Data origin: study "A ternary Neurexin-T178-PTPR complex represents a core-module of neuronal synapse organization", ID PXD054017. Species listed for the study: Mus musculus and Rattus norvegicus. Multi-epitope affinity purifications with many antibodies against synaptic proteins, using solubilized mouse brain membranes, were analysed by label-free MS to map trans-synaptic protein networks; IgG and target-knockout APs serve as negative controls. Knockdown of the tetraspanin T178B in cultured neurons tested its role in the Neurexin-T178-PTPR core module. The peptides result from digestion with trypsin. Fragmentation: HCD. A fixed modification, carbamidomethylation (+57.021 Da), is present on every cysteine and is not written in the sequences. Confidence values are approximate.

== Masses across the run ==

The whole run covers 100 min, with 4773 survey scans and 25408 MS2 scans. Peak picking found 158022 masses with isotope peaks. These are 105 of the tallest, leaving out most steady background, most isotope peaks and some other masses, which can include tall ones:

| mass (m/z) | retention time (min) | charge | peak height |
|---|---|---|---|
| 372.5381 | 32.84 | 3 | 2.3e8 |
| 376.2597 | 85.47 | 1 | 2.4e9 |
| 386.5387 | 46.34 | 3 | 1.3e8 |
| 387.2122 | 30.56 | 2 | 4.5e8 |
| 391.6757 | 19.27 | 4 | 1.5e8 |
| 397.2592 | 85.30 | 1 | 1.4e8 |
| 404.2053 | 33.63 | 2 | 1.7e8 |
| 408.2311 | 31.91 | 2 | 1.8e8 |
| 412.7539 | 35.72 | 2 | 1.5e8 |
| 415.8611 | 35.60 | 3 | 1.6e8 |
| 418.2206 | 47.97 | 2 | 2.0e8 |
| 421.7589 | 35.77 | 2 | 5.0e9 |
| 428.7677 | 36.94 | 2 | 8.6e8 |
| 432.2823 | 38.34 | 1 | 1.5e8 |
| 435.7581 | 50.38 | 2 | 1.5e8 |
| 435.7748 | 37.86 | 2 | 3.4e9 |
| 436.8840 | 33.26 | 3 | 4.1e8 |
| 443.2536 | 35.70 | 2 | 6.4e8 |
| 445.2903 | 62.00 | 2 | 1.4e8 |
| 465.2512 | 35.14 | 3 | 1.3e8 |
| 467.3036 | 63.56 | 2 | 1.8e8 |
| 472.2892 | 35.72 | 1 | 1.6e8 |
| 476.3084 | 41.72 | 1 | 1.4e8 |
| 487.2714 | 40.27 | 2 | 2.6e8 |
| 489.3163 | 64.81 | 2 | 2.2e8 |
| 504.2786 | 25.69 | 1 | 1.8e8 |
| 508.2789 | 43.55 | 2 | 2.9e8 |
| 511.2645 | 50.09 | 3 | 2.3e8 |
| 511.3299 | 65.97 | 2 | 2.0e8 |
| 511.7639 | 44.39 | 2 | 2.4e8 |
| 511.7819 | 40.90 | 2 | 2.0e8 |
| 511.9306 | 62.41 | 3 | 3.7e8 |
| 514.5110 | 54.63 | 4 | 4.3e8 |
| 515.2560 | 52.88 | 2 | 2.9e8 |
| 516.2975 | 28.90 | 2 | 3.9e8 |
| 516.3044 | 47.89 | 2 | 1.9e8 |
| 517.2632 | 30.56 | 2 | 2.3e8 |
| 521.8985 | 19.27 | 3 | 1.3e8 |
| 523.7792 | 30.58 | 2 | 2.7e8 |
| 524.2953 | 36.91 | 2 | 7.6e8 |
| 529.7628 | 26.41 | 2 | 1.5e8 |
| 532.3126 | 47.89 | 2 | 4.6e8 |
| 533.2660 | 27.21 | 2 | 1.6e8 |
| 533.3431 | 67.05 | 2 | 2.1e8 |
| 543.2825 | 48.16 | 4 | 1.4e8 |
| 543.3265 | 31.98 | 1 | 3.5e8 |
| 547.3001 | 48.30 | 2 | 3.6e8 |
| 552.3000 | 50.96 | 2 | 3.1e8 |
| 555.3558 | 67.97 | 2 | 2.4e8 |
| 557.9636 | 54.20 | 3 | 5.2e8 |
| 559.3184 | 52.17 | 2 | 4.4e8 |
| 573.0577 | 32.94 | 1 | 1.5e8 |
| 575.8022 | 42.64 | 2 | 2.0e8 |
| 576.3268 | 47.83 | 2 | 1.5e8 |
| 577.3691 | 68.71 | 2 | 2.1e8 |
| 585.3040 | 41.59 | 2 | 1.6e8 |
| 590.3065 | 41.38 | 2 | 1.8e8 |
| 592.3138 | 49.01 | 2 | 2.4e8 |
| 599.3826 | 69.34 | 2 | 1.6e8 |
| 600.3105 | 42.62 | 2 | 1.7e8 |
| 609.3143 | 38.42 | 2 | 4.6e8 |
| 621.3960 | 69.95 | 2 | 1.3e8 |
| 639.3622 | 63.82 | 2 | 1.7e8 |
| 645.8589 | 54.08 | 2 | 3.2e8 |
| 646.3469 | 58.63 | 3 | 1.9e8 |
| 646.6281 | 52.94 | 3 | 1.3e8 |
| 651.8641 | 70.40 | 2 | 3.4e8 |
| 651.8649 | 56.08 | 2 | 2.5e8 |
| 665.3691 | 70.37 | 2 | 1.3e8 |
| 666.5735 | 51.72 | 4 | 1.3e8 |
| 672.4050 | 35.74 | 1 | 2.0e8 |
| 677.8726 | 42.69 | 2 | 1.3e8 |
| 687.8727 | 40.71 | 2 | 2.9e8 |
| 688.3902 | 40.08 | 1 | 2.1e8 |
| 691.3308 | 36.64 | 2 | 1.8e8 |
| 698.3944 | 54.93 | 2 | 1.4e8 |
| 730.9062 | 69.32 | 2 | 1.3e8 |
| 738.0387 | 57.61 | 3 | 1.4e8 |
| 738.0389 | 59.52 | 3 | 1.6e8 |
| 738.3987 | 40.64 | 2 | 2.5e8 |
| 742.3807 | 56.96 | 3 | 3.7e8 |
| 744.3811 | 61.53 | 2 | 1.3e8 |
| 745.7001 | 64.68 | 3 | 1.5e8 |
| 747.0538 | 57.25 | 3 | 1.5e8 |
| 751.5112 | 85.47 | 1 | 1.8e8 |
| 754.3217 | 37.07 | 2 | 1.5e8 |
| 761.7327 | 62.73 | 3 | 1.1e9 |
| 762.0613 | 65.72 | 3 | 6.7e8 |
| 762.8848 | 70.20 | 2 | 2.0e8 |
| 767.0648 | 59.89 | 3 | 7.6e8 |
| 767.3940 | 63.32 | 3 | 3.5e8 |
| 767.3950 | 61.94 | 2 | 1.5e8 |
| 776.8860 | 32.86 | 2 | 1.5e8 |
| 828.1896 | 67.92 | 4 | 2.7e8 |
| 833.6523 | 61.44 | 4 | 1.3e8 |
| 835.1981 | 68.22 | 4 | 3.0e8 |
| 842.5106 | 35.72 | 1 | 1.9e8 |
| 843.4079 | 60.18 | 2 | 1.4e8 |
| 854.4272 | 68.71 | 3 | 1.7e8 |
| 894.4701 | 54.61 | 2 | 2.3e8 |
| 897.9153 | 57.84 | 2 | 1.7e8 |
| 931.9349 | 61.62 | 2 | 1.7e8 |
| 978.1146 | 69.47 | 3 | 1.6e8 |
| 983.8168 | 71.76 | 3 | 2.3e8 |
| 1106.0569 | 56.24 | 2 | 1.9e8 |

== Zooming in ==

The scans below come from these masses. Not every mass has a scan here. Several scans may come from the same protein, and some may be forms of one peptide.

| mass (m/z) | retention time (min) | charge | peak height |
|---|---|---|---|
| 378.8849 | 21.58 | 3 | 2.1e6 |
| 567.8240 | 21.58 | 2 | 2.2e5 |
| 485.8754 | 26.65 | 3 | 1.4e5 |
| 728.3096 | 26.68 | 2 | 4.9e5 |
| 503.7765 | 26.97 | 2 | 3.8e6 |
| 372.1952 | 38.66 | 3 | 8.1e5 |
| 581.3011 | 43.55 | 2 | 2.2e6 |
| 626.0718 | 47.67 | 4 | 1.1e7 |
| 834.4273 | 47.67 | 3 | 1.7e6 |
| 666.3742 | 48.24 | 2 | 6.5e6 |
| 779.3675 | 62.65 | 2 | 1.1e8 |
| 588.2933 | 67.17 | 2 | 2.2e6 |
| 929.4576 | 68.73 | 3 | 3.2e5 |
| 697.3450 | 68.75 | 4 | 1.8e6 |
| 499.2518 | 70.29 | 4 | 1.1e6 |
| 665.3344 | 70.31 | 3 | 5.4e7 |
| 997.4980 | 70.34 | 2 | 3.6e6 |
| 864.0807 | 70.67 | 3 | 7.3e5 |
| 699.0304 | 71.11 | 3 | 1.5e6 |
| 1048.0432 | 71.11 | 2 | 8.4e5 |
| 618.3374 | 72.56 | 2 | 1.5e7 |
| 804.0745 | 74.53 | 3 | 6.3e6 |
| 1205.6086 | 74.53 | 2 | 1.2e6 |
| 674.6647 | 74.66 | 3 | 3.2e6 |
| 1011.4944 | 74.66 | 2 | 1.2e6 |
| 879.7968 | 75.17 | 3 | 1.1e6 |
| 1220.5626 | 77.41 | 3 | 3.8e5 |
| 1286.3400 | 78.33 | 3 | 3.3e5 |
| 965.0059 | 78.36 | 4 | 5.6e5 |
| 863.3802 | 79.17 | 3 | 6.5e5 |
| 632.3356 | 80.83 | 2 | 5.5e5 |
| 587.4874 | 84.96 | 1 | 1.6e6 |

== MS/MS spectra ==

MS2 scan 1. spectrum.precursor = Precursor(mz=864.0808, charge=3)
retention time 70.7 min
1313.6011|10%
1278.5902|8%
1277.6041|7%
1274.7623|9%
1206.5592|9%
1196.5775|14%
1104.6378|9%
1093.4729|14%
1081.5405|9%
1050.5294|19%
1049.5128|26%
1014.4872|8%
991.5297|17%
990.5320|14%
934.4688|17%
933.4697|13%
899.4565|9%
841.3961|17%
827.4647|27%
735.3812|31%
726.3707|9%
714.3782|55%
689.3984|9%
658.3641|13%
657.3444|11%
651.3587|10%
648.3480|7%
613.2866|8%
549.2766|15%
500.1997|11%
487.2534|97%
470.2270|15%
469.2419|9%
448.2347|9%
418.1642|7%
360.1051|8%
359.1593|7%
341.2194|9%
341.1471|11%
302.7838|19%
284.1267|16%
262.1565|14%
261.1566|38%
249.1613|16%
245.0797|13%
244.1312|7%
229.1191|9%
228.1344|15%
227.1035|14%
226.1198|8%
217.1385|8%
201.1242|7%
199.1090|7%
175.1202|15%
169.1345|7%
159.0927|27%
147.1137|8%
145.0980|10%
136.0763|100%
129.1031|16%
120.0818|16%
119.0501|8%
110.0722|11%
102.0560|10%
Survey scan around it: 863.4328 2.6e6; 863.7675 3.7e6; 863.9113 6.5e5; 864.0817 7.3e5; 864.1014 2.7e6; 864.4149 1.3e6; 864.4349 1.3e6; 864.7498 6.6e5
Suggested sequence: LMFDREDEGLATYWQSVTWSR
Confidence in the match: probable, 90%
Fragment matches: Imm-Y = 136.0763 | y6 = 735.3812 | Imm-W = 159.0927 | y8 = 1049.5128 | Imm-F = 120.0818 | y1 = 175.1202 | y4 = 549.2766 | y2 = 262.1565 | b9 = 1093.4729 | y10 = 1313.6011 | Imm-E = 102.0560 | b10 = 1206.5592 | y3 = 448.2347 | a2 = 217.1385 | b11 = 1277.6041 | y5 = 648.3480

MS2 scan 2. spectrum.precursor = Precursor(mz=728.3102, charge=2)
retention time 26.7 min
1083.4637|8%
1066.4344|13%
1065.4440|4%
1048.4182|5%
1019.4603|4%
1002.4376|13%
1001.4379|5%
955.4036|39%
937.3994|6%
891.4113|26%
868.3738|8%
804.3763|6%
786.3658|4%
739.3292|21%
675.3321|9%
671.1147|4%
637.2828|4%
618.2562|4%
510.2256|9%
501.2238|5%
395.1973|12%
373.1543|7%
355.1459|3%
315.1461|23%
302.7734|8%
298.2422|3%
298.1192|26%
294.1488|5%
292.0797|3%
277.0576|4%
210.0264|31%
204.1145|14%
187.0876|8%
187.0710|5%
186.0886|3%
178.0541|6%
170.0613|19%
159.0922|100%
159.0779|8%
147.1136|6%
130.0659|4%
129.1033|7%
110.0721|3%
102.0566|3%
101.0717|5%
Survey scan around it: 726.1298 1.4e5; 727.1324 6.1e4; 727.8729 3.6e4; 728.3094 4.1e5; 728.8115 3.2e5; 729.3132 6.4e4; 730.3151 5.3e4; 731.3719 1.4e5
Suggested sequence: GEWQSETQDTM[Oxidation]K
Confidence in the match: confident, 99%
Fragment matches: Imm-W = 159.0922 | y8 = 955.4036 | y8-CH4SO = 891.4113 | internal WQ = 315.1461 | y6 = 739.3292 | y9-NH3 = 1066.4344 | y3 = 395.1973 | y6-CH4SO = 675.3321 | y4 = 510.2256 | a2 = 159.0779 | y7 = 868.3738 | y9 = 1083.4637 | b3 = 373.1543 | y1-H2O = 129.1033 | y1 = 147.1136 | y7-CH4SO = 804.3763 | y8-H2O = 937.3994 | y2 = 294.1488 | Imm-Q = 101.0717 | b2 = 187.0710 | y9-H2O = 1065.4440 | y9-CH4SO = 1019.4603 | b3-H2O = 355.1459 | Imm-E = 102.0566

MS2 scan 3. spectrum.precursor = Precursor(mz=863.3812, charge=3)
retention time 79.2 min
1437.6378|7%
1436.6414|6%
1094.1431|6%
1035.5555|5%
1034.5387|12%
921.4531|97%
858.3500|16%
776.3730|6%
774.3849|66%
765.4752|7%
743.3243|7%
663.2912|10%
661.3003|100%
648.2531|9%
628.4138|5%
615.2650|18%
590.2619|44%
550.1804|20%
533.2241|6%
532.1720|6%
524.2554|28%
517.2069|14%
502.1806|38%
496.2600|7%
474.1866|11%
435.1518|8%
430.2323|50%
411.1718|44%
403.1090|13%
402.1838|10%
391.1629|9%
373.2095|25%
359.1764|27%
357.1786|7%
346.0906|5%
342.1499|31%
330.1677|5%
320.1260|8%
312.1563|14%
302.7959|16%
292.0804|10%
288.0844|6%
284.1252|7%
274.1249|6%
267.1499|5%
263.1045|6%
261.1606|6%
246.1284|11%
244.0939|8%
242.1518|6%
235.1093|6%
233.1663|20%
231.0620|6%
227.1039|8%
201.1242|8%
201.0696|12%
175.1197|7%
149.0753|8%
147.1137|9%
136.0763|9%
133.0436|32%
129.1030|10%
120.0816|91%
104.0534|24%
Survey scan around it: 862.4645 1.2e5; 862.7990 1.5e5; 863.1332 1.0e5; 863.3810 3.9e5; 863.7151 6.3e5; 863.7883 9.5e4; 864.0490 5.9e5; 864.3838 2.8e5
Suggested sequence: [Gln->pyro-Glu]-QVMCLQDFFGDDDIFIACGPEK
Confidence in the match: confident, 99%
Fragment matches: y6 = 661.3003 | y8 = 921.4531 | Imm-F = 120.0816 | y7 = 774.3849 | y4 = 430.2323 | y5 = 590.2619 | b4 = 502.1806 | Imm-C(cam) = 133.0436 | b3 = 342.1499 | y3 = 373.2095 | Imm-M = 104.0534 | internal IF-CO = 233.1663 | b5 = 615.2650 | b7 = 858.3500 | internal CLQD = 517.2069 | internal GDDD = 403.1090 | y9 = 1034.5387 | a4 = 474.1866 | internal CL-CO = 246.1284 | internal CLQ = 402.1838 | y1-H2O = 129.1030 | internal MC = 292.0804 | internal QDF = 391.1629 | y1 = 147.1137 | internal QD = 244.0939 | internal FGDD = 435.1518 | internal PE = 227.1039 | internal FGD = 320.1260 | internal LQD = 357.1786 | b6 = 743.3243 | y13 M+1 = 1437.6378 | internal GPE = 284.1252 | internal DF-CO = 235.1093 | internal DF = 263.1045 | internal IF = 261.1606 | internal CL = 274.1249 | internal DD = 231.0620 | internal GDD = 288.0844 | y13 = 1436.6414 | internal LQ = 242.1518 | internal MCLQ = 533.2241 | internal DDD = 346.0906

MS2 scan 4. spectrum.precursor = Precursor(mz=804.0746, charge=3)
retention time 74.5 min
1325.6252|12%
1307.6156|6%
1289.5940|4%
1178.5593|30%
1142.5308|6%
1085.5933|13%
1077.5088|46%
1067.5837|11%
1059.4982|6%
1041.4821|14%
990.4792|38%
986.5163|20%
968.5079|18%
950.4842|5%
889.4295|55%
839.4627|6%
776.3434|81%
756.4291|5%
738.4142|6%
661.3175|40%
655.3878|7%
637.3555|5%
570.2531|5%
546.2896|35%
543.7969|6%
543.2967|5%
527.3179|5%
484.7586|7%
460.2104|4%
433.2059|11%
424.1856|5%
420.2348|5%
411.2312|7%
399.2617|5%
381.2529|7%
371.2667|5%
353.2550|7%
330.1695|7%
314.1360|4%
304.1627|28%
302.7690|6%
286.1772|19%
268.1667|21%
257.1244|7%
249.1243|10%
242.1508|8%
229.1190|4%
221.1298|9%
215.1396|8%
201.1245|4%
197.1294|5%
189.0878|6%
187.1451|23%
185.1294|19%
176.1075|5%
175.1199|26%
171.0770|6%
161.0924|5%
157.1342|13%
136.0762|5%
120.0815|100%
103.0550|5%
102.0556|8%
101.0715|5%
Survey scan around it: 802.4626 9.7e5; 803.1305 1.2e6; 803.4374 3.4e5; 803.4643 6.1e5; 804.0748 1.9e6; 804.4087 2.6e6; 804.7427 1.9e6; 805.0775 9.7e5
Suggested sequence: IATIQQTTEVFTSTLDDLEER
Confidence in the match: confident, 99%
Fragment matches: Imm-F = 120.0815 | y6 = 776.3434 | y7 = 889.4295 | y9 = 1077.5088 | y5 = 661.3175 | y8 = 990.4792 | y4 = 546.2896 | y10 = 1178.5593 | y2 = 304.1627 | y1 = 175.1199 | internal TI-CO = 187.1451 | b3-H2O = 268.1667 | b9 = 986.5163 | b2 = 185.1294 | b3 = 286.1772 | b9-H2O = 968.5079 | a2 = 157.1342 | b10 = 1085.5933 | y11 = 1325.6252 | y3 = 433.2059 | b10-H2O = 1067.5837 | internal FT = 249.1243 | internal FT-CO = 221.1298 | Imm-E = 102.0556 | internal IQ = 242.1508 | internal TI = 215.1396 | b4-H2O = 381.2529 | internal QQ = 257.1244 | internal TEV = 330.1695 | internal TS = 189.0878 | y11-H2O = 1307.6156 | b7-H2O = 738.4142 | b8-H2O = 839.4627 | y9-H2O = 1059.4982 | internal TS-H2O = 171.0770 | a4 = 371.2667 | Imm-Q = 101.0715 | b4 = 399.2617 | b5 = 527.3179 | internal TS-CO = 161.0924 | internal TI-H2O = 197.1294 | b7 = 756.4291 | internal EV-CO = 201.1245 | internal EV = 229.1190

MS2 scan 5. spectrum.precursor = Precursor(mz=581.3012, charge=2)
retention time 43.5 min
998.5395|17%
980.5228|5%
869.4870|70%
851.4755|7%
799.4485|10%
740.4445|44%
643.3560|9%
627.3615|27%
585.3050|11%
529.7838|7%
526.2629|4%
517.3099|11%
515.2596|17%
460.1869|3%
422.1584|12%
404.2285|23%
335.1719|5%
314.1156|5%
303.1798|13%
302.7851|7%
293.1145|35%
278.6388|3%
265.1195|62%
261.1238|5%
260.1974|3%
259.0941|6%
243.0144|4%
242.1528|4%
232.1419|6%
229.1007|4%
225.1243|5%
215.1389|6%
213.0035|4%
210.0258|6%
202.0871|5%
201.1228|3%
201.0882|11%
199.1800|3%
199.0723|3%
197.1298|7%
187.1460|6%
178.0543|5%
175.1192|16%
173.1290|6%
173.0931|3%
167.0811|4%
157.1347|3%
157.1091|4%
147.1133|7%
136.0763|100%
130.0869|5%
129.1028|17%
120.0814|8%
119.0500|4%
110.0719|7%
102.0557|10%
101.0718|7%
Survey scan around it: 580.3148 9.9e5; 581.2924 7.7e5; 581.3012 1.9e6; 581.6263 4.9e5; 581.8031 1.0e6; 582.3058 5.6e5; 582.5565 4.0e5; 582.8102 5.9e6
Suggested sequence: unidentified

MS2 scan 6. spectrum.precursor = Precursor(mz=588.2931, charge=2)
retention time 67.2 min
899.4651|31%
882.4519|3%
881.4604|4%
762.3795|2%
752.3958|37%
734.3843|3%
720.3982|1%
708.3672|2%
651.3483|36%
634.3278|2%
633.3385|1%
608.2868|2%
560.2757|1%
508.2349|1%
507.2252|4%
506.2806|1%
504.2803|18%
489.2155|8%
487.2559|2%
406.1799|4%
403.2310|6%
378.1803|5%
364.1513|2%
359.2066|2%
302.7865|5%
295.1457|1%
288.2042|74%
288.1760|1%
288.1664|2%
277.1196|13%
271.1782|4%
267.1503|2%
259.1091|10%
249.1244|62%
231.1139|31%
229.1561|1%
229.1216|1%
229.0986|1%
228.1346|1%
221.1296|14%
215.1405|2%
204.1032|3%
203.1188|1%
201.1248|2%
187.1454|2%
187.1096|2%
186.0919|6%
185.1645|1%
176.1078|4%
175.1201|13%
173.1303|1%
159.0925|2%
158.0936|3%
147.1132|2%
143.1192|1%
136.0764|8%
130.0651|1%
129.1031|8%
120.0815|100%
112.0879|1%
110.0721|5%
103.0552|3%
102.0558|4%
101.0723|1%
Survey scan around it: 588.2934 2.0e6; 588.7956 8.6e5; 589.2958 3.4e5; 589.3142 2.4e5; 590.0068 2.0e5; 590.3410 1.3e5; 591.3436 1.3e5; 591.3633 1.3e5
Suggested sequence: EFFTFTDLR
Confidence in the match: confident, 99%
Fragment matches: Imm-F = 120.0815 | y2 = 288.2042 | a2 = 249.1244 | y6 = 752.3958 | y5 = 651.3483 | y7 = 899.4651 | y4 = 504.2803 | y1 = 175.1201 | b2 = 277.1196 | b2-H2O = 259.1091 | y3 = 403.2310 | b3-H2O = 406.1799 | y7-H2O = 881.4604 | b4-H2O = 507.2252 | y2-NH3 = 271.1782 | a1 = 102.0558 | y6-H2O = 734.3843 | y1-NH3 = 158.0936 | internal FF-CO = 267.1503 | y5-NH3 = 634.3278 | internal FTD = 364.1513 | y4-NH3 = 487.2559 | internal FF = 295.1457 | Imm-R-NH3 = 112.0879 | y5-H2O = 633.3385

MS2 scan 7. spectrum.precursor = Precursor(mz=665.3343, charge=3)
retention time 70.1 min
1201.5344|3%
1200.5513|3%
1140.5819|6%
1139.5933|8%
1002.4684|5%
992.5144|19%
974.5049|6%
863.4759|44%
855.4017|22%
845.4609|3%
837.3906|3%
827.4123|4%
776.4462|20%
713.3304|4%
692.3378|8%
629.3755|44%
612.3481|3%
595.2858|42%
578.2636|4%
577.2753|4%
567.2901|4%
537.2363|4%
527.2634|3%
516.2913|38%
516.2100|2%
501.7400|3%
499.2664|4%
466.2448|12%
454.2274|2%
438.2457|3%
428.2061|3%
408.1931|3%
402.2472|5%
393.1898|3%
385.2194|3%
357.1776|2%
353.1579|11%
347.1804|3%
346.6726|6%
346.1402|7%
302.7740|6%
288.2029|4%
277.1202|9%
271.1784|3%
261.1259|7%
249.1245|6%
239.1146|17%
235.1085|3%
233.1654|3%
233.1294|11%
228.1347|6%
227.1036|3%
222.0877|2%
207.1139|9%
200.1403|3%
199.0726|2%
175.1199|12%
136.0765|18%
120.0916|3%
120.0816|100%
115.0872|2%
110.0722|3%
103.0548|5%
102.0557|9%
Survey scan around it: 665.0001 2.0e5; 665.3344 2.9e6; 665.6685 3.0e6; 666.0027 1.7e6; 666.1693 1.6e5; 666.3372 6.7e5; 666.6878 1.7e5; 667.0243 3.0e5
Suggested sequence: THNLEPYFESFINNLR
Confidence in the match: confident, 99%
Fragment matches: Imm-F = 120.0816 | y5 = 629.3755 | y7 = 863.4759 | b5 = 595.2858 | y4 = 516.2913 | b7 = 855.4017 | y6 = 776.4462 | y8 = 992.5144 | Imm-Y = 136.0765 | b2 = 239.1146 | b4 = 466.2448 | y1 = 175.1199 | internal PY-CO = 233.1294 | b3 = 353.1579 | internal FE = 277.1202 | internal SF-CO = 207.1139 | Imm-E = 102.0557 | y9 = 1139.5933 | b6 = 692.3378 | internal PY = 261.1259 | y8-H2O = 974.5049 | internal NL = 228.1347 | b6^2+ = 346.6726 | internal FE-CO = 249.1245 | y3 = 402.2472 | b8 = 1002.4684 | b5-H2O = 577.2753 | b5-NH3 = 578.2636 | y2 = 288.2029 | a7 = 827.4123 | a5 = 567.2901 | y4-NH3 = 499.2664 | internal EPYF = 537.2363 | b7-H2O = 837.3906 | internal SF = 235.1085 | Imm-H = 110.0722 | internal NL-CO = 200.1403 | internal EP = 227.1036 | internal PYF = 408.1931 | y7-H2O = 845.4609 | y2-NH3 = 271.1784 | y3-NH3 = 385.2194 | a4 = 438.2457 | b7^2+ = 428.2061 | b8^2+ = 501.7400 | y5-NH3 = 612.3481 | internal NLE = 357.1776 | internal NLEP = 454.2274

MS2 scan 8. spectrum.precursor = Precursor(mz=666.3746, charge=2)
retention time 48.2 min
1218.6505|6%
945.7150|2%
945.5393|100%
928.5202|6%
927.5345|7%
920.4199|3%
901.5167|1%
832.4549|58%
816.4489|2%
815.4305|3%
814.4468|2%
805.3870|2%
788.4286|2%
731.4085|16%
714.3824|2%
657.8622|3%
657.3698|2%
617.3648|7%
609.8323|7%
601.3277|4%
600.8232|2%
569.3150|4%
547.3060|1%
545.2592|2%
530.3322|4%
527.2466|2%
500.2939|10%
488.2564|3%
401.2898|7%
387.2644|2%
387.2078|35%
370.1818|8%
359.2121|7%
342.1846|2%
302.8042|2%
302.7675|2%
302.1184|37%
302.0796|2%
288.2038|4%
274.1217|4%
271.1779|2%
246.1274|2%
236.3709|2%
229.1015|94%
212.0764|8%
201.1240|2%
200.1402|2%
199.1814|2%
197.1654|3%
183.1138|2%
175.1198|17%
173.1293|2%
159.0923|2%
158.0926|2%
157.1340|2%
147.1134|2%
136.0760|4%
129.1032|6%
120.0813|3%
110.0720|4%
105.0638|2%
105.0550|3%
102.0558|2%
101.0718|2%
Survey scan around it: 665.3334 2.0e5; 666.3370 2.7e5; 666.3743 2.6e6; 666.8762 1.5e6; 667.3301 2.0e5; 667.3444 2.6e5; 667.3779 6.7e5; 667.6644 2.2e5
Suggested sequence: AAMILRESLEAK
Confidence in the match: probable, 85%
Fragment matches: y8 = 945.5393 | y7 = 832.4549 | b4 = 387.2078 | b5 = 500.2939 | a4 = 359.2121 | y8-H2O = 927.5345 | y1-H2O = 129.1032 | y8-NH3 = 928.5202 | b3 = 274.1217 | p-NH3^2+ = 657.8622 | y7-NH3 = 815.4305 | y7-H2O = 814.4468 | y1 = 147.1134 | y2-H2O = 200.1402 | Imm-E = 102.0558 | p-H2O^2+ = 657.3698 | a3 = 246.1274 | y2-NH3 = 201.1240 | y5 = 547.3060

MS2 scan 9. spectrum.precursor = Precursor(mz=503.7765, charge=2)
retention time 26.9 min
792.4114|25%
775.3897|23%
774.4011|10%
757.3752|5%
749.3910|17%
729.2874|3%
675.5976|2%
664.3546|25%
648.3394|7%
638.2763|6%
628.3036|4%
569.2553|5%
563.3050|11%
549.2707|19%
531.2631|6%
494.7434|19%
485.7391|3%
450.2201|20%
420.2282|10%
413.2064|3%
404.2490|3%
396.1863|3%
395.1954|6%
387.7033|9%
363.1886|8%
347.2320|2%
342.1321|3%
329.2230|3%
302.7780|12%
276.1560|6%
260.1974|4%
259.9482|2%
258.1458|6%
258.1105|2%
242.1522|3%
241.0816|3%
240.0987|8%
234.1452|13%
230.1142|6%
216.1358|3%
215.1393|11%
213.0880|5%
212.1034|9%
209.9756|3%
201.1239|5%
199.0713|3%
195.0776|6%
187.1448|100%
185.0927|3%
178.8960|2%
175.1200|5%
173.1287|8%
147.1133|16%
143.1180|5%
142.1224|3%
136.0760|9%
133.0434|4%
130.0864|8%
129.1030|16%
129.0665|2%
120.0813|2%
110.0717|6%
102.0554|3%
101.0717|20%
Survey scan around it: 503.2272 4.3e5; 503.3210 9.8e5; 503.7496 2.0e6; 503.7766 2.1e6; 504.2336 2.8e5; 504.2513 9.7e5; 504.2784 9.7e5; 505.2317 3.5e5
Suggested sequence: TLQTLSSEK
Confidence in the match: confident, 99%
Fragment matches: a2 = 187.1448 | y6 = 664.3546 | y7 = 792.4114 | y7-NH3 = 775.3897 | Imm-Q = 101.0717 | y4 = 450.2201 | y1 = 147.1133 | y1-H2O = 129.1030 | b2 = 215.1393 | y5 = 563.3050 | y7-H2O = 774.4011 | internal QT-H2O = 212.1034 | y7-H2O^2+ = 387.7033 | y3 = 363.1886 | y1-NH3 = 130.0864 | internal LS-CO = 173.1287 | internal QT = 230.1142 | y2-H2O = 258.1458 | y2 = 276.1560 | internal LS = 201.1239 | Imm-E = 102.0554 | internal LQ = 242.1522

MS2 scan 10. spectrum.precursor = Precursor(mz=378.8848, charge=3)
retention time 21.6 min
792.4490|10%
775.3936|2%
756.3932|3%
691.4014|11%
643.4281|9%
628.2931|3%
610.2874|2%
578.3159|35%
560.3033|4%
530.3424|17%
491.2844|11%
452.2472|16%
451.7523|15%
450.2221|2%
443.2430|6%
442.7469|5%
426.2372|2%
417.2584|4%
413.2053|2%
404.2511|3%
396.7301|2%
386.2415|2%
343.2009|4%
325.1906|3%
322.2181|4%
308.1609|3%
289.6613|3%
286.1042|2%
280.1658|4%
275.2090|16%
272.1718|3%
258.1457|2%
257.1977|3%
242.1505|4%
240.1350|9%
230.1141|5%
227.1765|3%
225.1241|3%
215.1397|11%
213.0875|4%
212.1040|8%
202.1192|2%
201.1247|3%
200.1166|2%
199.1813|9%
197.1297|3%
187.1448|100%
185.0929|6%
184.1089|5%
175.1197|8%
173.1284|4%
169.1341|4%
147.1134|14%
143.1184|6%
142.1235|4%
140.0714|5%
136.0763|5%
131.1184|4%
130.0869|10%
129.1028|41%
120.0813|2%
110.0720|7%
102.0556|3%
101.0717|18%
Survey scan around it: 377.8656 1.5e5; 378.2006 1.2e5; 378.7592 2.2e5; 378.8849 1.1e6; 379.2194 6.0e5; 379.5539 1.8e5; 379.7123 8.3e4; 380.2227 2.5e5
Relative to scan 9, this peptide measures about 128.09 Da heavier. Shared peaks include that scan's b2 and y1. Shifted by that mass: scan 9's y2 to 404.2511 (y3 here), y3 to 491.2844 (y4 here), y4 to 578.3159 (y5 here), y5 to 691.4014 (y6 here), y6 to 792.4490 (y7 here).
Suggested sequence: TLQTLSSEKK
Confidence in the match: confident, 99%
Fragment matches: a2 = 187.1448 | y1-H2O = 129.1028 | y5 = 578.3159 | Imm-Q = 101.0717 | y8-NH3^2+ = 452.2472 | y2 = 275.2090 | y8-H2O^2+ = 451.7523 | y1 = 147.1134 | b2 = 215.1397 | y6 = 691.4014 | y4 = 491.2844 | y7 = 792.4490 | y1-NH3 = 130.0869 | internal EK-H2O = 240.1350 | internal QT-H2O = 212.1040 | internal QT = 230.1141 | internal LQ = 242.1505 | y5-H2O = 560.3033 | b3 = 343.2009 | internal LS-CO = 173.1284 | b3-H2O = 325.1906 | b2-H2O = 197.1297 | Imm-E = 102.0556 | y2-H2O = 257.1977 | y3 = 404.2511 | y5^2+ = 289.6613 | internal LS = 201.1247 | y7^2+ = 396.7301 | internal QT-CO = 202.1192 | b4-H2O = 426.2372 | y3-H2O = 386.2415 | internal EK = 258.1457

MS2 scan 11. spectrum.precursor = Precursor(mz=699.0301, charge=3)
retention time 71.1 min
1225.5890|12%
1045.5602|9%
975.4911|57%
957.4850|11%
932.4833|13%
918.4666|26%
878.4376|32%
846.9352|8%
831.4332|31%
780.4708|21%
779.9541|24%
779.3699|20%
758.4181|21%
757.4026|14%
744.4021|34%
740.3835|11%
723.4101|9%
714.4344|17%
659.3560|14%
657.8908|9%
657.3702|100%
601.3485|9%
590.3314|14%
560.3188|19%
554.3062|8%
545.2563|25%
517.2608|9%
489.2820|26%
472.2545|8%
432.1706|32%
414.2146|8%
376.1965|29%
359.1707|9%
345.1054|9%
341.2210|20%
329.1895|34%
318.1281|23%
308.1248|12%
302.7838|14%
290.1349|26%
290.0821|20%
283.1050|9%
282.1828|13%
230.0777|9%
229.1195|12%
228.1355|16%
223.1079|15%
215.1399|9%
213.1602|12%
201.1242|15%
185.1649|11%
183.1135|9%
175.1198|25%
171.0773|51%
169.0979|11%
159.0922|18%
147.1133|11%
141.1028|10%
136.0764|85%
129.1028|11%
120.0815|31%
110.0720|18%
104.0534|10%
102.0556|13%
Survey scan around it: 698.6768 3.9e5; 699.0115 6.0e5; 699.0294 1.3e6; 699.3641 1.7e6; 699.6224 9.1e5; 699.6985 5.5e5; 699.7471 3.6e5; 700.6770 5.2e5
Suggested sequence: MWNLIVLSYGSSSPALSNR
Confidence in the match: confident, 99%
Fragment matches: y6 = 657.3702 | Imm-Y = 136.0764 | y10 = 975.4911 | y7 = 744.4021 | y6^2+ = 329.1895 | b3 = 432.1706 | y8 = 831.4332 | y3 = 376.1965 | a2 = 290.1349 | y9 = 918.4666 | y4 = 489.2820 | y1 = 175.1198 | b4 = 545.2563 | b2 = 318.1281 | internal NLI = 341.2210 | y5 = 560.3188 | Imm-W = 159.0922 | internal NL = 228.1355 | internal LS = 201.1242 | b6 = 757.4026 | internal PAL = 282.1828 | internal IV = 213.1602 | internal SYG = 308.1248 | y12 = 1225.5890 | internal IV-CO = 185.1649 | y10-H2O = 957.4850 | b6-NH3 = 740.3835 | internal PA = 169.0979 | Imm-M = 104.0534 | internal PA-CO = 141.1028 | y3-NH3 = 359.1707 | internal LS-H2O = 183.1135 | a4 = 517.2608 | internal WNL = 414.2146 | y4-NH3 = 472.2545

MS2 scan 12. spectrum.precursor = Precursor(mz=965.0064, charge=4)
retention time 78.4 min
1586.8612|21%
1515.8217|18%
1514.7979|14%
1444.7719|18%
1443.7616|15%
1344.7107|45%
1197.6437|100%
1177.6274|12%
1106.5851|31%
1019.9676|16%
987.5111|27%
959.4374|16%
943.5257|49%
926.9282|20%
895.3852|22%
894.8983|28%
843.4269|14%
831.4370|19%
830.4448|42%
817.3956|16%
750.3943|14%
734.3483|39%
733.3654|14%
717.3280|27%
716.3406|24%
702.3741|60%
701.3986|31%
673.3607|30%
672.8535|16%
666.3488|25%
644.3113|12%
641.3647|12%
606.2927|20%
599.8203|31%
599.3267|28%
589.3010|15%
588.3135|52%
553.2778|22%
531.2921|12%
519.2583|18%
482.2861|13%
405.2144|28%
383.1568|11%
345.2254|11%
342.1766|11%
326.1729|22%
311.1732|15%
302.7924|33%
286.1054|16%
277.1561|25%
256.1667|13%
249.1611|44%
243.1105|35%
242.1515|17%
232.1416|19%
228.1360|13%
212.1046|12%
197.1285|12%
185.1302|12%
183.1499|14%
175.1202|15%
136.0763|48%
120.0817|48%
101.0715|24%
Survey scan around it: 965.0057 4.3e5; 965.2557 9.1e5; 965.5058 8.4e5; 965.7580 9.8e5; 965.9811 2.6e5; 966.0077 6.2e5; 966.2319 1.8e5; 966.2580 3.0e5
Suggested sequence: YIQNSQPNLNNLTAVGCSLALAAVFPLGLDGYHIGR
Confidence in the match: probable, 90%
Fragment matches: y11 = 1197.6437 | y6 = 702.3741 | Imm-Y = 136.0763 | Imm-F = 120.0817 | y12 = 1344.7107 | a2 = 249.1611 | b6 = 734.3483 | internal QN = 243.1105 | y11^2+ = 599.3267 | b3 = 405.2144 | b6-NH3 = 717.3280 | y9 = 987.5111 | b2 = 277.1561 | Imm-Q = 101.0715 | b6-H2O = 716.3406 | internal PNLNN = 553.2778 | b5 = 606.2927 | y2 = 232.1416 | y13 M+1 = 1444.7719 | b4 = 519.2583 | internal IQ = 242.1515 | y7 = 817.3956 | y12^2+ = 672.8535 | y13 = 1443.7616 | y1 = 175.1202 | y14 = 1514.7979 | y4 = 482.2861 | internal ALA = 256.1667 | internal NL = 228.1360 | internal LA = 185.1302 | internal PN = 212.1046 | y3 = 345.2254 | internal NLN = 342.1766

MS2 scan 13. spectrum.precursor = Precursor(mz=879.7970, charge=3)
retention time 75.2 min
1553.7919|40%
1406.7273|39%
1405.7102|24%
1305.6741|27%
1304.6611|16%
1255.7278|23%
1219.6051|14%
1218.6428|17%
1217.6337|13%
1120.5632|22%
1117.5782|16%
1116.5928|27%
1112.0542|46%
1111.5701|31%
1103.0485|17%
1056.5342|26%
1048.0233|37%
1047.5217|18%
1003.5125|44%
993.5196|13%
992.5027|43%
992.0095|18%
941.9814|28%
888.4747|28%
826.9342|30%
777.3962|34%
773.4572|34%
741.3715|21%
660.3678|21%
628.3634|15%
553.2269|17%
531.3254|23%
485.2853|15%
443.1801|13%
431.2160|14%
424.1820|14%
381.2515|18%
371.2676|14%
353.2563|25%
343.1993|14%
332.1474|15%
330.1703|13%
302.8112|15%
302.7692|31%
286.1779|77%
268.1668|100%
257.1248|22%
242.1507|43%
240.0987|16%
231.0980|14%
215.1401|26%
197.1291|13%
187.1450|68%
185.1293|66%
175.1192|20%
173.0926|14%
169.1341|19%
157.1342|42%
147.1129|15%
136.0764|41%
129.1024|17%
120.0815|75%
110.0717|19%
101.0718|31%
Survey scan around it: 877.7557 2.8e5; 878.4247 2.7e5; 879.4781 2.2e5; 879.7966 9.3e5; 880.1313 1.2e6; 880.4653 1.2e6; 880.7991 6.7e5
Against scan 4, this peptide measures about 227.17 Da heavier. Shared peaks include scan 4's b2 and b3. Shifted by that mass: scan 4's y2 to 531.3254 (y4 here), y3 to 660.3678 (y5 here), y4 to 773.4572 (y6 here), y5 to 888.4747 (y7 here), y6 to 1003.5125 (y8 here).
Suggested sequence: IATIQQTTEVFTSTLDDLEERVK
Confidence in the match: confident, 99%
Fragment matches: b3-H2O = 268.1668 | b3 = 286.1779 | Imm-F = 120.0815 | b2 = 185.1293 | y8 = 1003.5125 | a2 = 157.1342 | y18-NH3^2+ M+1 = 1048.0233 | y6 = 773.4572 | Imm-Q = 101.0718 | y7 = 888.4747 | y9 = 1116.5928 | y12 = 1405.7102 | y4 = 531.3254 | y5 = 660.3678 | y17^2+ = 992.0095 | y18-NH3^2+ = 1047.5217 | b4-H2O = 381.2515 | y10 M+1 = 1218.6428 | y1-H2O = 129.1024 | y11 = 1304.6611 | y1 = 147.1129 | internal TTE = 332.1474 | internal TTEV = 431.2160 | internal TIQ = 343.1993 | y10 = 1217.6337

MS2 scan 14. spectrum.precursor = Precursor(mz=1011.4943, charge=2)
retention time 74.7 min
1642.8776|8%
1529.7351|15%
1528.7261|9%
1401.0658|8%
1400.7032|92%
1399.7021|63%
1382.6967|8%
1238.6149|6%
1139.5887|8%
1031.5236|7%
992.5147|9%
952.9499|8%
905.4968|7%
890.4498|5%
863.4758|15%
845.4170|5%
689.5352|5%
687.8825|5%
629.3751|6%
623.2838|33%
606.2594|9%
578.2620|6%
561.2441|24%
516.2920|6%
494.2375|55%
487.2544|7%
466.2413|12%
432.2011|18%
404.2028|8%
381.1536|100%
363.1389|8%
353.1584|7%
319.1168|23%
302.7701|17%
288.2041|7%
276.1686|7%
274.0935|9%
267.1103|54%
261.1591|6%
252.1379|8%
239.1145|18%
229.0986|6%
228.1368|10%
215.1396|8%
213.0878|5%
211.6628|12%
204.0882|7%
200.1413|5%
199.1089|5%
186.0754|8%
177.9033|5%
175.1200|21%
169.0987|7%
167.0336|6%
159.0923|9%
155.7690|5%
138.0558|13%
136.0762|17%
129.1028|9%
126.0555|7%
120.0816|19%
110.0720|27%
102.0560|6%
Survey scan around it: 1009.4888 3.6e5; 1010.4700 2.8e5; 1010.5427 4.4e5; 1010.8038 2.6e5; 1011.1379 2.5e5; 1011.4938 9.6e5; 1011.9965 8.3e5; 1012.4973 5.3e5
Compared with scan 7, the neutral mass is about 27.99 Da heavier. The peaks in common include scan 7's y1, y2, y4, y5, y7, y8 and y9. Shifted by that mass: scan 7's b2 to 267.1103, b3 to 381.1536, b4 to 494.2375, b5 to 623.2838.
Suggested sequence: [Formyl]-THNLEPYFESFINNLR
Confidence in the match: probable, 85%
Fragment matches: b3 = 381.1536 | y11 M+1 = 1400.7032 | y11 = 1399.7021 | b4 = 494.2375 | b2 = 267.1103 | b5 = 623.2838 | Imm-H = 110.0720 | y1 = 175.1200 | Imm-F = 120.0816 | a2 = 239.1145 | Imm-Y = 136.0762 | y7 = 863.4758 | a4 = 466.2413 | internal NL = 228.1368 | y8 = 992.5147 | b5-NH3 = 606.2594 | y9 = 1139.5887 | y11-NH3 = 1382.6967 | b3-H2O = 363.1389 | y2 = 288.2041 | a3 = 353.1584 | internal FI = 261.1591 | a1 = 102.0560 | y4 = 516.2920 | y5 = 629.3751 | internal NL-CO = 200.1413

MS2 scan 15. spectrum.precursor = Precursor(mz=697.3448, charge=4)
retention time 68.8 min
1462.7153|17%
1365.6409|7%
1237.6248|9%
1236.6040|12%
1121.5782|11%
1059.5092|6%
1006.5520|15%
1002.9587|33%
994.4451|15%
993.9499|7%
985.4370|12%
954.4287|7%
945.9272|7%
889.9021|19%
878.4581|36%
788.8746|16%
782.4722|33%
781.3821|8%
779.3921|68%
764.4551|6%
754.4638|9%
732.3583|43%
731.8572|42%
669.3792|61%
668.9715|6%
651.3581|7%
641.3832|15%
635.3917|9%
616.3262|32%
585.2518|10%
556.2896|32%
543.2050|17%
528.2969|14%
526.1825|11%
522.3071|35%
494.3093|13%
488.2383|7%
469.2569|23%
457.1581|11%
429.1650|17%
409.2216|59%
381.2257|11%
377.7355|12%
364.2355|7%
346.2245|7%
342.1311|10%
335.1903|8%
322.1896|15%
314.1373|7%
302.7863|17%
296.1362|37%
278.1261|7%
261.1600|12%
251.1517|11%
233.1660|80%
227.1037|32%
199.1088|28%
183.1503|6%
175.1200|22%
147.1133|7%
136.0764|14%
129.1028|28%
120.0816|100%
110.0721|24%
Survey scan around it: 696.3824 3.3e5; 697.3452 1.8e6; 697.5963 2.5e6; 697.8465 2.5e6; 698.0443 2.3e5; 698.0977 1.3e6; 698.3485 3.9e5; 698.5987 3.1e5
Suggested sequence: FISAHLIPESDNPEDDKVYFFFR
Confidence in the match: confident, 99%
Fragment matches: Imm-F = 120.0816 | a2 = 233.1660 | y5 = 779.3921 | b6 = 669.3792 | internal ISAH = 409.2216 | y11^2+ M+1 = 732.3583 | y11^2+ = 731.8572 | internal SAH = 296.1362 | y6 = 878.4581 | y16^2+ = 1002.9587 | b5 = 556.2896 | internal PE = 227.1037 | y4 = 616.3262 | internal PE-CO = 199.1088 | Imm-H = 110.0721 | y3 = 469.2569 | y1 = 175.1200 | y14^2+ = 889.9021 | internal PESD = 429.1650 | internal PESDN = 543.2050 | y11 = 1462.7153 | y12^2+ = 788.8746 | y2 = 322.1896 | y16-NH3^2+ = 994.4451 | a6 = 641.3832 | y7 = 1006.5520 | Imm-Y = 136.0764 | a5 = 528.2969 | b2 = 261.1600 | y9 = 1236.6040 | internal HL = 251.1517 | internal PEDD = 457.1581 | y8 = 1121.5782 | internal PEDDK = 585.2518 | internal PED = 342.1311 | b6^2+ = 335.1903 | internal SAH-H2O = 278.1261 | y15^2+ = 954.4287 | y11^3+ = 488.2383 | internal HLI = 364.2355 | y16-H2O^2+ = 993.9499 | b6-H2O = 651.3581 | internal PES = 314.1373 | y10 = 1365.6409 | y15-NH3^2+ = 945.9272 | y16^3+ = 668.9715 | b7-H2O = 764.4551 | y17^2+ = 1059.5092

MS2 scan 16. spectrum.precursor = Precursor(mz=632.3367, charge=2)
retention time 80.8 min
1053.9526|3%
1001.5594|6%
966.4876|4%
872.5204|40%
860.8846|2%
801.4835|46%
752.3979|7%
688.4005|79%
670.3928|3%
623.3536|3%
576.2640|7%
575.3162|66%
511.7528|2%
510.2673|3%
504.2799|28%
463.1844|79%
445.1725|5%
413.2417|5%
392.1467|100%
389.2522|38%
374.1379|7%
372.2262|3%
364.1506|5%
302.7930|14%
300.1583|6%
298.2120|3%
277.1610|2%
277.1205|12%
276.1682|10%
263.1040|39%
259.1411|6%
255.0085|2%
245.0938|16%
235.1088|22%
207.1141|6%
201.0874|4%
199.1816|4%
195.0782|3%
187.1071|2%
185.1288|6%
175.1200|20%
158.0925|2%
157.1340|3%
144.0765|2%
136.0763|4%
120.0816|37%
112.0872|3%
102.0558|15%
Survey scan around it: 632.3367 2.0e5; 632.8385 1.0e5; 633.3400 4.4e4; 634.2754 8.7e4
Suggested sequence: [Formyl]-SFEALLADLTR
Confidence in the match: probable, 90%
Fragment matches: b3 = 392.1467 | b4 = 463.1844 | y6 = 688.4005 | y5 = 575.3162 | y7 = 801.4835 | y8 = 872.5204 | b2 = 263.1040 | y3 = 389.2522 | Imm-F = 120.0816 | y4 = 504.2799 | a2 = 235.1088 | y1 = 175.1200 | b2-H2O = 245.0938 | Imm-E = 102.0558 | internal FE = 277.1205 | y2 = 276.1682 | b5 = 576.2640 | b3-H2O = 374.1379 | y9 = 1001.5594 | y2-NH3 = 259.1411 | internal AL = 185.1288 | internal LAD = 300.1583 | a3 = 364.1506 | b4-H2O = 445.1725 | internal LLAD = 413.2417 | internal EA = 201.0874 | y6-H2O = 670.3928 | internal AL-CO = 157.1340 | y3-NH3 = 372.2262 | Imm-R-NH3 = 112.0872 | internal ALL = 298.2120 | y1-NH3 = 158.0925

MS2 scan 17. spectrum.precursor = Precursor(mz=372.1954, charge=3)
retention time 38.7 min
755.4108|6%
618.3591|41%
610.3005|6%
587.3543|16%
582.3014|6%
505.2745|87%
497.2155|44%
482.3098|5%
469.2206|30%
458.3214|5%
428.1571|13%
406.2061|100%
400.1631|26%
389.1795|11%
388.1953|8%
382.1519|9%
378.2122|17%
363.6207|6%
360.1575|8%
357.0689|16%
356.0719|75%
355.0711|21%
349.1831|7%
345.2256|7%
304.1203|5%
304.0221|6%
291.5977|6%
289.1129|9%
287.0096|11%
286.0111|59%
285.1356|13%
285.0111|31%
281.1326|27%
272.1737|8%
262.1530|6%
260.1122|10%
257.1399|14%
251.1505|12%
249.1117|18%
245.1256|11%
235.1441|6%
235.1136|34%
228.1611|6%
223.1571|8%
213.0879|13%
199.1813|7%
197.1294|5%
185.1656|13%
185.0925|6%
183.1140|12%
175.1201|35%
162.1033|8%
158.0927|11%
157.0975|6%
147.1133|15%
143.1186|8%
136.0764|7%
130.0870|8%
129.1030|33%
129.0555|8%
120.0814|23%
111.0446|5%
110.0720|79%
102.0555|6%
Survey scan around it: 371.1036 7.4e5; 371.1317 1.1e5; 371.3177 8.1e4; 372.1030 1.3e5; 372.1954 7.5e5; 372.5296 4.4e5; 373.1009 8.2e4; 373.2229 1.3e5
Suggested sequence: PDFHLVGSSR
Confidence in the match: confident, 99%
Fragment matches: y4 = 406.2061 | y5 = 505.2745 | Imm-H = 110.0720 | b4 = 497.2155 | y6 = 618.3591 | y1 = 175.1201 | internal VG-CO = 129.1030 | a4 = 469.2206 | internal DFH = 400.1631 | Imm-F = 120.0814 | b4^2+ = 249.1117 | y7^2+ = 378.2122 | internal FH-CO = 257.1399 | internal FH = 285.1356 | b2 = 213.0879 | internal HL = 251.1505 | y2-NH3 = 245.1256 | y1-NH3 = 158.0927 | y4-NH3 = 389.1795 | internal HL-CO = 223.1571 | b3 = 360.1575 | y4-H2O = 388.1953 | y3 = 349.1831 | b5 = 610.3005 | a2 = 185.0925 | a5 = 582.3014 | internal VG = 157.0975 | y2 = 262.1530

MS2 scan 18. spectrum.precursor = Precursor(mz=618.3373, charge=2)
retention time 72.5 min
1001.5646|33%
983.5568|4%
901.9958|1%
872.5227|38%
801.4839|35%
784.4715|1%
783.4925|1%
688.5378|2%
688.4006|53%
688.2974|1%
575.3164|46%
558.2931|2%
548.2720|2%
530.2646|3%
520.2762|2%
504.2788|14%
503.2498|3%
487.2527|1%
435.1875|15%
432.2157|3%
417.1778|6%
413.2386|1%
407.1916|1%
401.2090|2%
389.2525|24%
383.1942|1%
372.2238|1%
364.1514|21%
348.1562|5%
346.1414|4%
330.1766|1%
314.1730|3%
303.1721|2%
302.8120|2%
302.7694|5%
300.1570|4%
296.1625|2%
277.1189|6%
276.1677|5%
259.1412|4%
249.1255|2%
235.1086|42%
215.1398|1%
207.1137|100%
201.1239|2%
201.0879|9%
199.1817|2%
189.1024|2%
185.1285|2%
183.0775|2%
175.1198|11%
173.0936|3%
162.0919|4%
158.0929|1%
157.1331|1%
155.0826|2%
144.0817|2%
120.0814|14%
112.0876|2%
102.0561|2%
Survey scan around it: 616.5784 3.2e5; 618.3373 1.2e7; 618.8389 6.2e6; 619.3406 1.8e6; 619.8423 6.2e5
Against scan 16, this peptide measures about 28.00 Da lighter. Recurring here: that scan's y2, y3, y4, y5, y6, y7, y8 and y9. Shifted by that mass: scan 16's b2 to 235.1086, b3 to 364.1514, b4 to 435.1875, b5 to 548.2720.
Suggested sequence: SFEALLADLTR
Confidence in the match: confident, 99%
Fragment matches: a2 = 207.1137 | y6 = 688.4006 | y5 = 575.3164 | b2 = 235.1086 | y8 = 872.5227 | y7 = 801.4839 | y9 = 1001.5646 | y3 = 389.2525 | b3 = 364.1514 | b4 = 435.1875 | y4 = 504.2788 | Imm-F = 120.0814 | y1 = 175.1198 | internal EA = 201.0879 | b4-H2O = 417.1778 | internal FE = 277.1189 | y2 = 276.1677 | internal FEA = 348.1562 | y9-H2O = 983.5568 | y2-NH3 = 259.1412 | internal LAD = 300.1570 | b3-H2O = 346.1414 | b5-H2O = 530.2646 | internal EAL = 314.1730 | internal EA-CO = 173.0936 | b5 = 548.2720 | internal EA-H2O = 183.0775 | Imm-E = 102.0561 | y5-NH3 = 558.2931 | internal AL = 185.1285 | internal EAL-H2O = 296.1625 | Imm-R-NH3 = 112.0876 | a5 = 520.2762 | internal FE-CO = 249.1255 | internal LT = 215.1398 | y4-NH3 = 487.2527 | a4 = 407.1916 | y1-NH3 = 158.0929 | y3-NH3 = 372.2238 | internal AL-CO = 157.1331 | internal LLAD = 413.2386

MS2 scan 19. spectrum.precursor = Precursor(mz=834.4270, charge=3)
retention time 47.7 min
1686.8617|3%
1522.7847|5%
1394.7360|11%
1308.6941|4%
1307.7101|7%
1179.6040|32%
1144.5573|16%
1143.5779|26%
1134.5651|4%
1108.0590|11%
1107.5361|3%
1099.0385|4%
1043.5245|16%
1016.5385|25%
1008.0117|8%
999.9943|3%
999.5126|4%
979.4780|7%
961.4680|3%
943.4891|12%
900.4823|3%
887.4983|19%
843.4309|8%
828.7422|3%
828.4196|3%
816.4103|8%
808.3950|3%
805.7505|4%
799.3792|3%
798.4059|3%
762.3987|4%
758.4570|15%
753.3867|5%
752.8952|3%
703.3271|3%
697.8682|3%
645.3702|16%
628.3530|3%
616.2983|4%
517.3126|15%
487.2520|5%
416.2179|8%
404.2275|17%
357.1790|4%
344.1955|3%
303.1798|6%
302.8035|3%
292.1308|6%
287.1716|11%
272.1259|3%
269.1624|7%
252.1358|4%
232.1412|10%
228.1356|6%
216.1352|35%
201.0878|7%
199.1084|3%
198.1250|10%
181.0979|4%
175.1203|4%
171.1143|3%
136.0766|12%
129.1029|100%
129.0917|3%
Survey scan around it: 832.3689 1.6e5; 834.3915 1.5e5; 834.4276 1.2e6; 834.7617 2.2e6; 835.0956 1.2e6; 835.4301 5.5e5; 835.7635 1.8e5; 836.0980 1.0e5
Suggested sequence: SKAEAESLYQSKYEELQITAGR
Confidence in the match: confident, 99%
Fragment matches: b2 = 216.1352 | y10 = 1179.6040 | y20^2+ = 1143.5779 | y9 = 1016.5385 | y8 = 887.4983 | y4 = 404.2275 | y6 = 645.3702 | y18^2+ = 1043.5245 | y7 = 758.4570 | y5 = 517.3126 | y16^2+ = 943.4891 | Imm-Y = 136.0766 | y12 = 1394.7360 | y19^2+ = 1108.0590 | b3 = 287.1716 | b2-H2O = 198.1250 | y2 = 232.1412 | y14^2+ = 843.4309 | y17^2+ = 1008.0117 | b8 = 816.4103 | b4 = 416.2179 | b3-H2O = 269.1624 | y11 = 1307.7101 | internal AE = 201.0878 | b9 = 979.4780 | internal YQ = 292.1308 | y3 = 303.1798 | y13 = 1522.7847 | b5 = 487.2520 | y13-NH3^2+ = 753.3867 | y9-NH3 = 999.5126 | b6 = 616.2983 | y1 = 175.1203 | y20-H2O^2+ = 1134.5651 | y19-H2O^2+ = 1099.0385 | b10 = 1107.5361 | b8-H2O = 798.4059 | internal AEA = 272.1259 | y13-H2O^2+ = 752.8952 | p-H2O^3+ = 828.4196 | b9-H2O = 961.4680 | y6-NH3 = 628.3530 | b7 = 703.3271 | b8-NH3 = 799.3792 | internal QSK = 344.1955 | y12^2+ = 697.8682 | p-NH3^3+ = 828.7422 | b2-NH3 = 199.1084

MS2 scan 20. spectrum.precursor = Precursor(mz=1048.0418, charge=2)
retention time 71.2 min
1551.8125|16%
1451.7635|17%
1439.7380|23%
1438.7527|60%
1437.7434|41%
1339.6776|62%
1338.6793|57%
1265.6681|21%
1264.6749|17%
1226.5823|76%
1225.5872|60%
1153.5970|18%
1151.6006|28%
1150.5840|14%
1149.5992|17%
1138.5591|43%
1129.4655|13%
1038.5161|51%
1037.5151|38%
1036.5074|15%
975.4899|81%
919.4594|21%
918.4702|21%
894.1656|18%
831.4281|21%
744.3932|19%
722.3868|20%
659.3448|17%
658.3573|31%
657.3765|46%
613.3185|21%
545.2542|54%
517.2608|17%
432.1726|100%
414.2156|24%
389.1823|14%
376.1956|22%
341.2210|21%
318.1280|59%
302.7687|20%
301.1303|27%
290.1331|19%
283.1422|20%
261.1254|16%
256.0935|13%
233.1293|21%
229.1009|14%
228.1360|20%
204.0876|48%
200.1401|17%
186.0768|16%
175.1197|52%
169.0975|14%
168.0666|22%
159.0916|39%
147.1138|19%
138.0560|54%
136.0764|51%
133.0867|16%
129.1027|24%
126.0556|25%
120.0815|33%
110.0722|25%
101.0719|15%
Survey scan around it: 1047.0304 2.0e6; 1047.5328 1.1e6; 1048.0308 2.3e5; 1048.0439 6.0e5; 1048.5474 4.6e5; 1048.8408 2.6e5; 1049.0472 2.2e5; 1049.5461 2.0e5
Same neutral mass as scan 11, in a different charge state and at about the same time. Shared peaks include scan 11's y1, y3, y6, y7, y8, y9, y10 and y12.
Suggested sequence: MWNLIVLSYGSSSPALSNR
Confidence in the match: confident, 99%
Fragment matches: b3 = 432.1726 | y10 = 975.4899 | y12 M+1 = 1226.5823 | y13 M+1 = 1339.6776 | y14 M+1 = 1438.7527 | y12 = 1225.5872 | b2 = 318.1280 | y13 = 1338.6793 | b4 = 545.2542 | y1 = 175.1197 | Imm-Y = 136.0764 | y6 = 657.3765 | y11 = 1138.5591 | y14 = 1437.7434 | Imm-W = 159.0916 | internal WN = 301.1303 | internal WNL = 414.2156 | y3 = 376.1956 | internal NLI = 341.2210 | y8 = 831.4281 | y9 = 918.4702 | internal NL = 228.1360 | a2 = 290.1331 | y7 = 744.3932 | a4 = 517.2608 | internal NL-CO = 200.1401 | internal PA = 169.0975

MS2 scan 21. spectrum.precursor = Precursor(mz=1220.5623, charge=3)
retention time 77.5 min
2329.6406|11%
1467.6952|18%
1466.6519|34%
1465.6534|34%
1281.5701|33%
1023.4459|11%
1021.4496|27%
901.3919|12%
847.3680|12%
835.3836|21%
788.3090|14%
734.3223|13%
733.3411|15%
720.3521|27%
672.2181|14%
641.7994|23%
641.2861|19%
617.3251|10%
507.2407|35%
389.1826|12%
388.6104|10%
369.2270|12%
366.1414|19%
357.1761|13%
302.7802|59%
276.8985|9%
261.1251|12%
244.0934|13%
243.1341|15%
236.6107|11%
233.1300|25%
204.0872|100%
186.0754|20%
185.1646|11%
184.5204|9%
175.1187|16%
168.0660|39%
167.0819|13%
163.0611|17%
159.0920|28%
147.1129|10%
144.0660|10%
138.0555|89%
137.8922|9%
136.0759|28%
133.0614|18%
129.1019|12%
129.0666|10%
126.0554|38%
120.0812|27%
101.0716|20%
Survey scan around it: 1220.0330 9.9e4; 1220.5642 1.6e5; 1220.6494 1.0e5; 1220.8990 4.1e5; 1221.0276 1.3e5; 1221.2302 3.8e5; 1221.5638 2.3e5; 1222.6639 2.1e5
Suggested sequence: GSGDDQEVLFDQILMGQVDFPSPYWDNVSDSAK
Confidence in the match: probable, 90%
Fragment matches: y5 = 507.2407 | y13 M+1 = 1466.6519 | y13 = 1465.6534 | y11 = 1281.5701 | Imm-W = 159.0920 | Imm-Y = 136.0759 | y7 = 720.3521 | Imm-F = 120.0812 | y9 = 1021.4496 | y8 = 835.3836 | Imm-Q = 101.0716 | y11^2+ = 641.2861 | y13^2+ = 733.3411 | b7-NH3 = 672.2181 | b8 = 788.3090 | internal QEV = 357.1761 | b9 = 901.3919 | y1-H2O = 129.1019 | y1 = 147.1129

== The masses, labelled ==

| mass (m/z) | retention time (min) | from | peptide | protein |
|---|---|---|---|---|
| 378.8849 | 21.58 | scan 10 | TLQTLSSEKK | Dclk1 |
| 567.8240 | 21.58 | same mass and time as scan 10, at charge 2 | TLQTLSSEKK | Dclk1 |
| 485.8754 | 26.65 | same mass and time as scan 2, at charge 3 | GEWQSETQDTM[Oxidation]K | Gabbr1 |
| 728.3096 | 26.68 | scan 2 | GEWQSETQDTM[Oxidation]K | Gabbr1 |
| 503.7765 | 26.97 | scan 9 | TLQTLSSEK | Dclk1 |
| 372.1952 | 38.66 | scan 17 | PDFHLVGSSR | Gabbr1 |
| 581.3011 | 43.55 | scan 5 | unknown | - |
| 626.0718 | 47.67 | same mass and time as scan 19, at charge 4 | SKAEAESLYQSKYEELQITAGR | KRT1 of Homo sapiens (or a close relative), a contaminant |
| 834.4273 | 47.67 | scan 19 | SKAEAESLYQSKYEELQITAGR | KRT1 of Homo sapiens (or a close relative), a contaminant |
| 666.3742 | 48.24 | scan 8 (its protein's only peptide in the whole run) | AAMILRESLEAK | Ttc23 (rests on one peptide) |
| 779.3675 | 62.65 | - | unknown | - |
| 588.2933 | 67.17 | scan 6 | EFFTFTDLR | Ntng2 |
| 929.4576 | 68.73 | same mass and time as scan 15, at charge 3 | FISAHLIPESDNPEDDKVYFFFR | Sema3a |
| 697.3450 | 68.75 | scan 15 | FISAHLIPESDNPEDDKVYFFFR | Sema3a |
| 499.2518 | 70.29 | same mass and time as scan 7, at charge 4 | THNLEPYFESFINNLR | KRT1 of Homo sapiens (or a close relative), a contaminant |
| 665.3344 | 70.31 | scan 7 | THNLEPYFESFINNLR | KRT1 of Homo sapiens (or a close relative), a contaminant |
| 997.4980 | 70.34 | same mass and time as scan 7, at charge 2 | THNLEPYFESFINNLR | KRT1 of Homo sapiens (or a close relative), a contaminant |
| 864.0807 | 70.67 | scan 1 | LMFDREDEGLATYWQSVTWSR | Ntng2 |
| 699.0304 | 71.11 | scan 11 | MWNLIVLSYGSSSPALSNR | Gabbr1 |
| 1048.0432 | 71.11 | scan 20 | MWNLIVLSYGSSSPALSNR | Gabbr1 |
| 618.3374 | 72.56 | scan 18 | SFEALLADLTR | Dclk1 |
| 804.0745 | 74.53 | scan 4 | IATIQQTTEVFTSTLDDLEER | Gabbr1 |
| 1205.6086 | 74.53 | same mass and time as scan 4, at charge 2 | IATIQQTTEVFTSTLDDLEER | Gabbr1 |
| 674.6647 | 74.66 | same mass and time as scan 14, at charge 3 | [Formyl]-THNLEPYFESFINNLR | KRT1 of Homo sapiens (or a close relative), a contaminant |
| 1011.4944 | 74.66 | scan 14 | [Formyl]-THNLEPYFESFINNLR | KRT1 of Homo sapiens (or a close relative), a contaminant |
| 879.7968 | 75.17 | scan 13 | IATIQQTTEVFTSTLDDLEERVK | Gabbr1 |
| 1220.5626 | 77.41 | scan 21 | GSGDDQEVLFDQILMGQVDFPSPYWDNVSDSAK | Dclk1 |
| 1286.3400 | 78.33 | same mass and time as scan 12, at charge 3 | YIQNSQPNLNNLTAVGCSLALAAVFPLGLDGYHIGR | Gabbr1 |
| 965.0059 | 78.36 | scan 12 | YIQNSQPNLNNLTAVGCSLALAAVFPLGLDGYHIGR | Gabbr1 |
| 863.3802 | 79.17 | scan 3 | [Gln->pyro-Glu]-QVMCLQDFFGDDDIFIACGPEK | Dclk1 |
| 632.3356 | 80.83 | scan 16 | [Formyl]-SFEALLADLTR | Dclk1 |
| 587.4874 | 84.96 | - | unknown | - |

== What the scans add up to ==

- Scans 1 and 6: 2 peptides of Netrin-G2 (Ntng2, Q8R4F1, Mus musculus). These scans cover residues 94-114 and 245-253 of its 589 residues.
- Scans 2, 4, 11, 12, 13, 17 and 20: 6 peptides of Gamma-aminobutyric acid type B receptor subunit 1 (Gabbr1, Q9Z0U4, Rattus norvegicus). These scans cover residues 132-141, 258-276, 308-330, 620-655 and 863-874 of its 960 residues.
- Scans 3, 9, 10, 16, 18 and 21: 5 peptides of Serine/threonine-protein kinase DCLK1 (Dclk1, Q9JLM8, Mus musculus). These scans cover residues 46-55, 83-93, 241-262 and 605-637 of its 756 residues.
- Scans 7, 14 and 19: 2 peptides of Keratin, type II cytoskeletal 1 (KRT1, P04264, Homo sapiens), a common contaminant. These scans cover residues 224-239 and 365-386 of its 644 residues.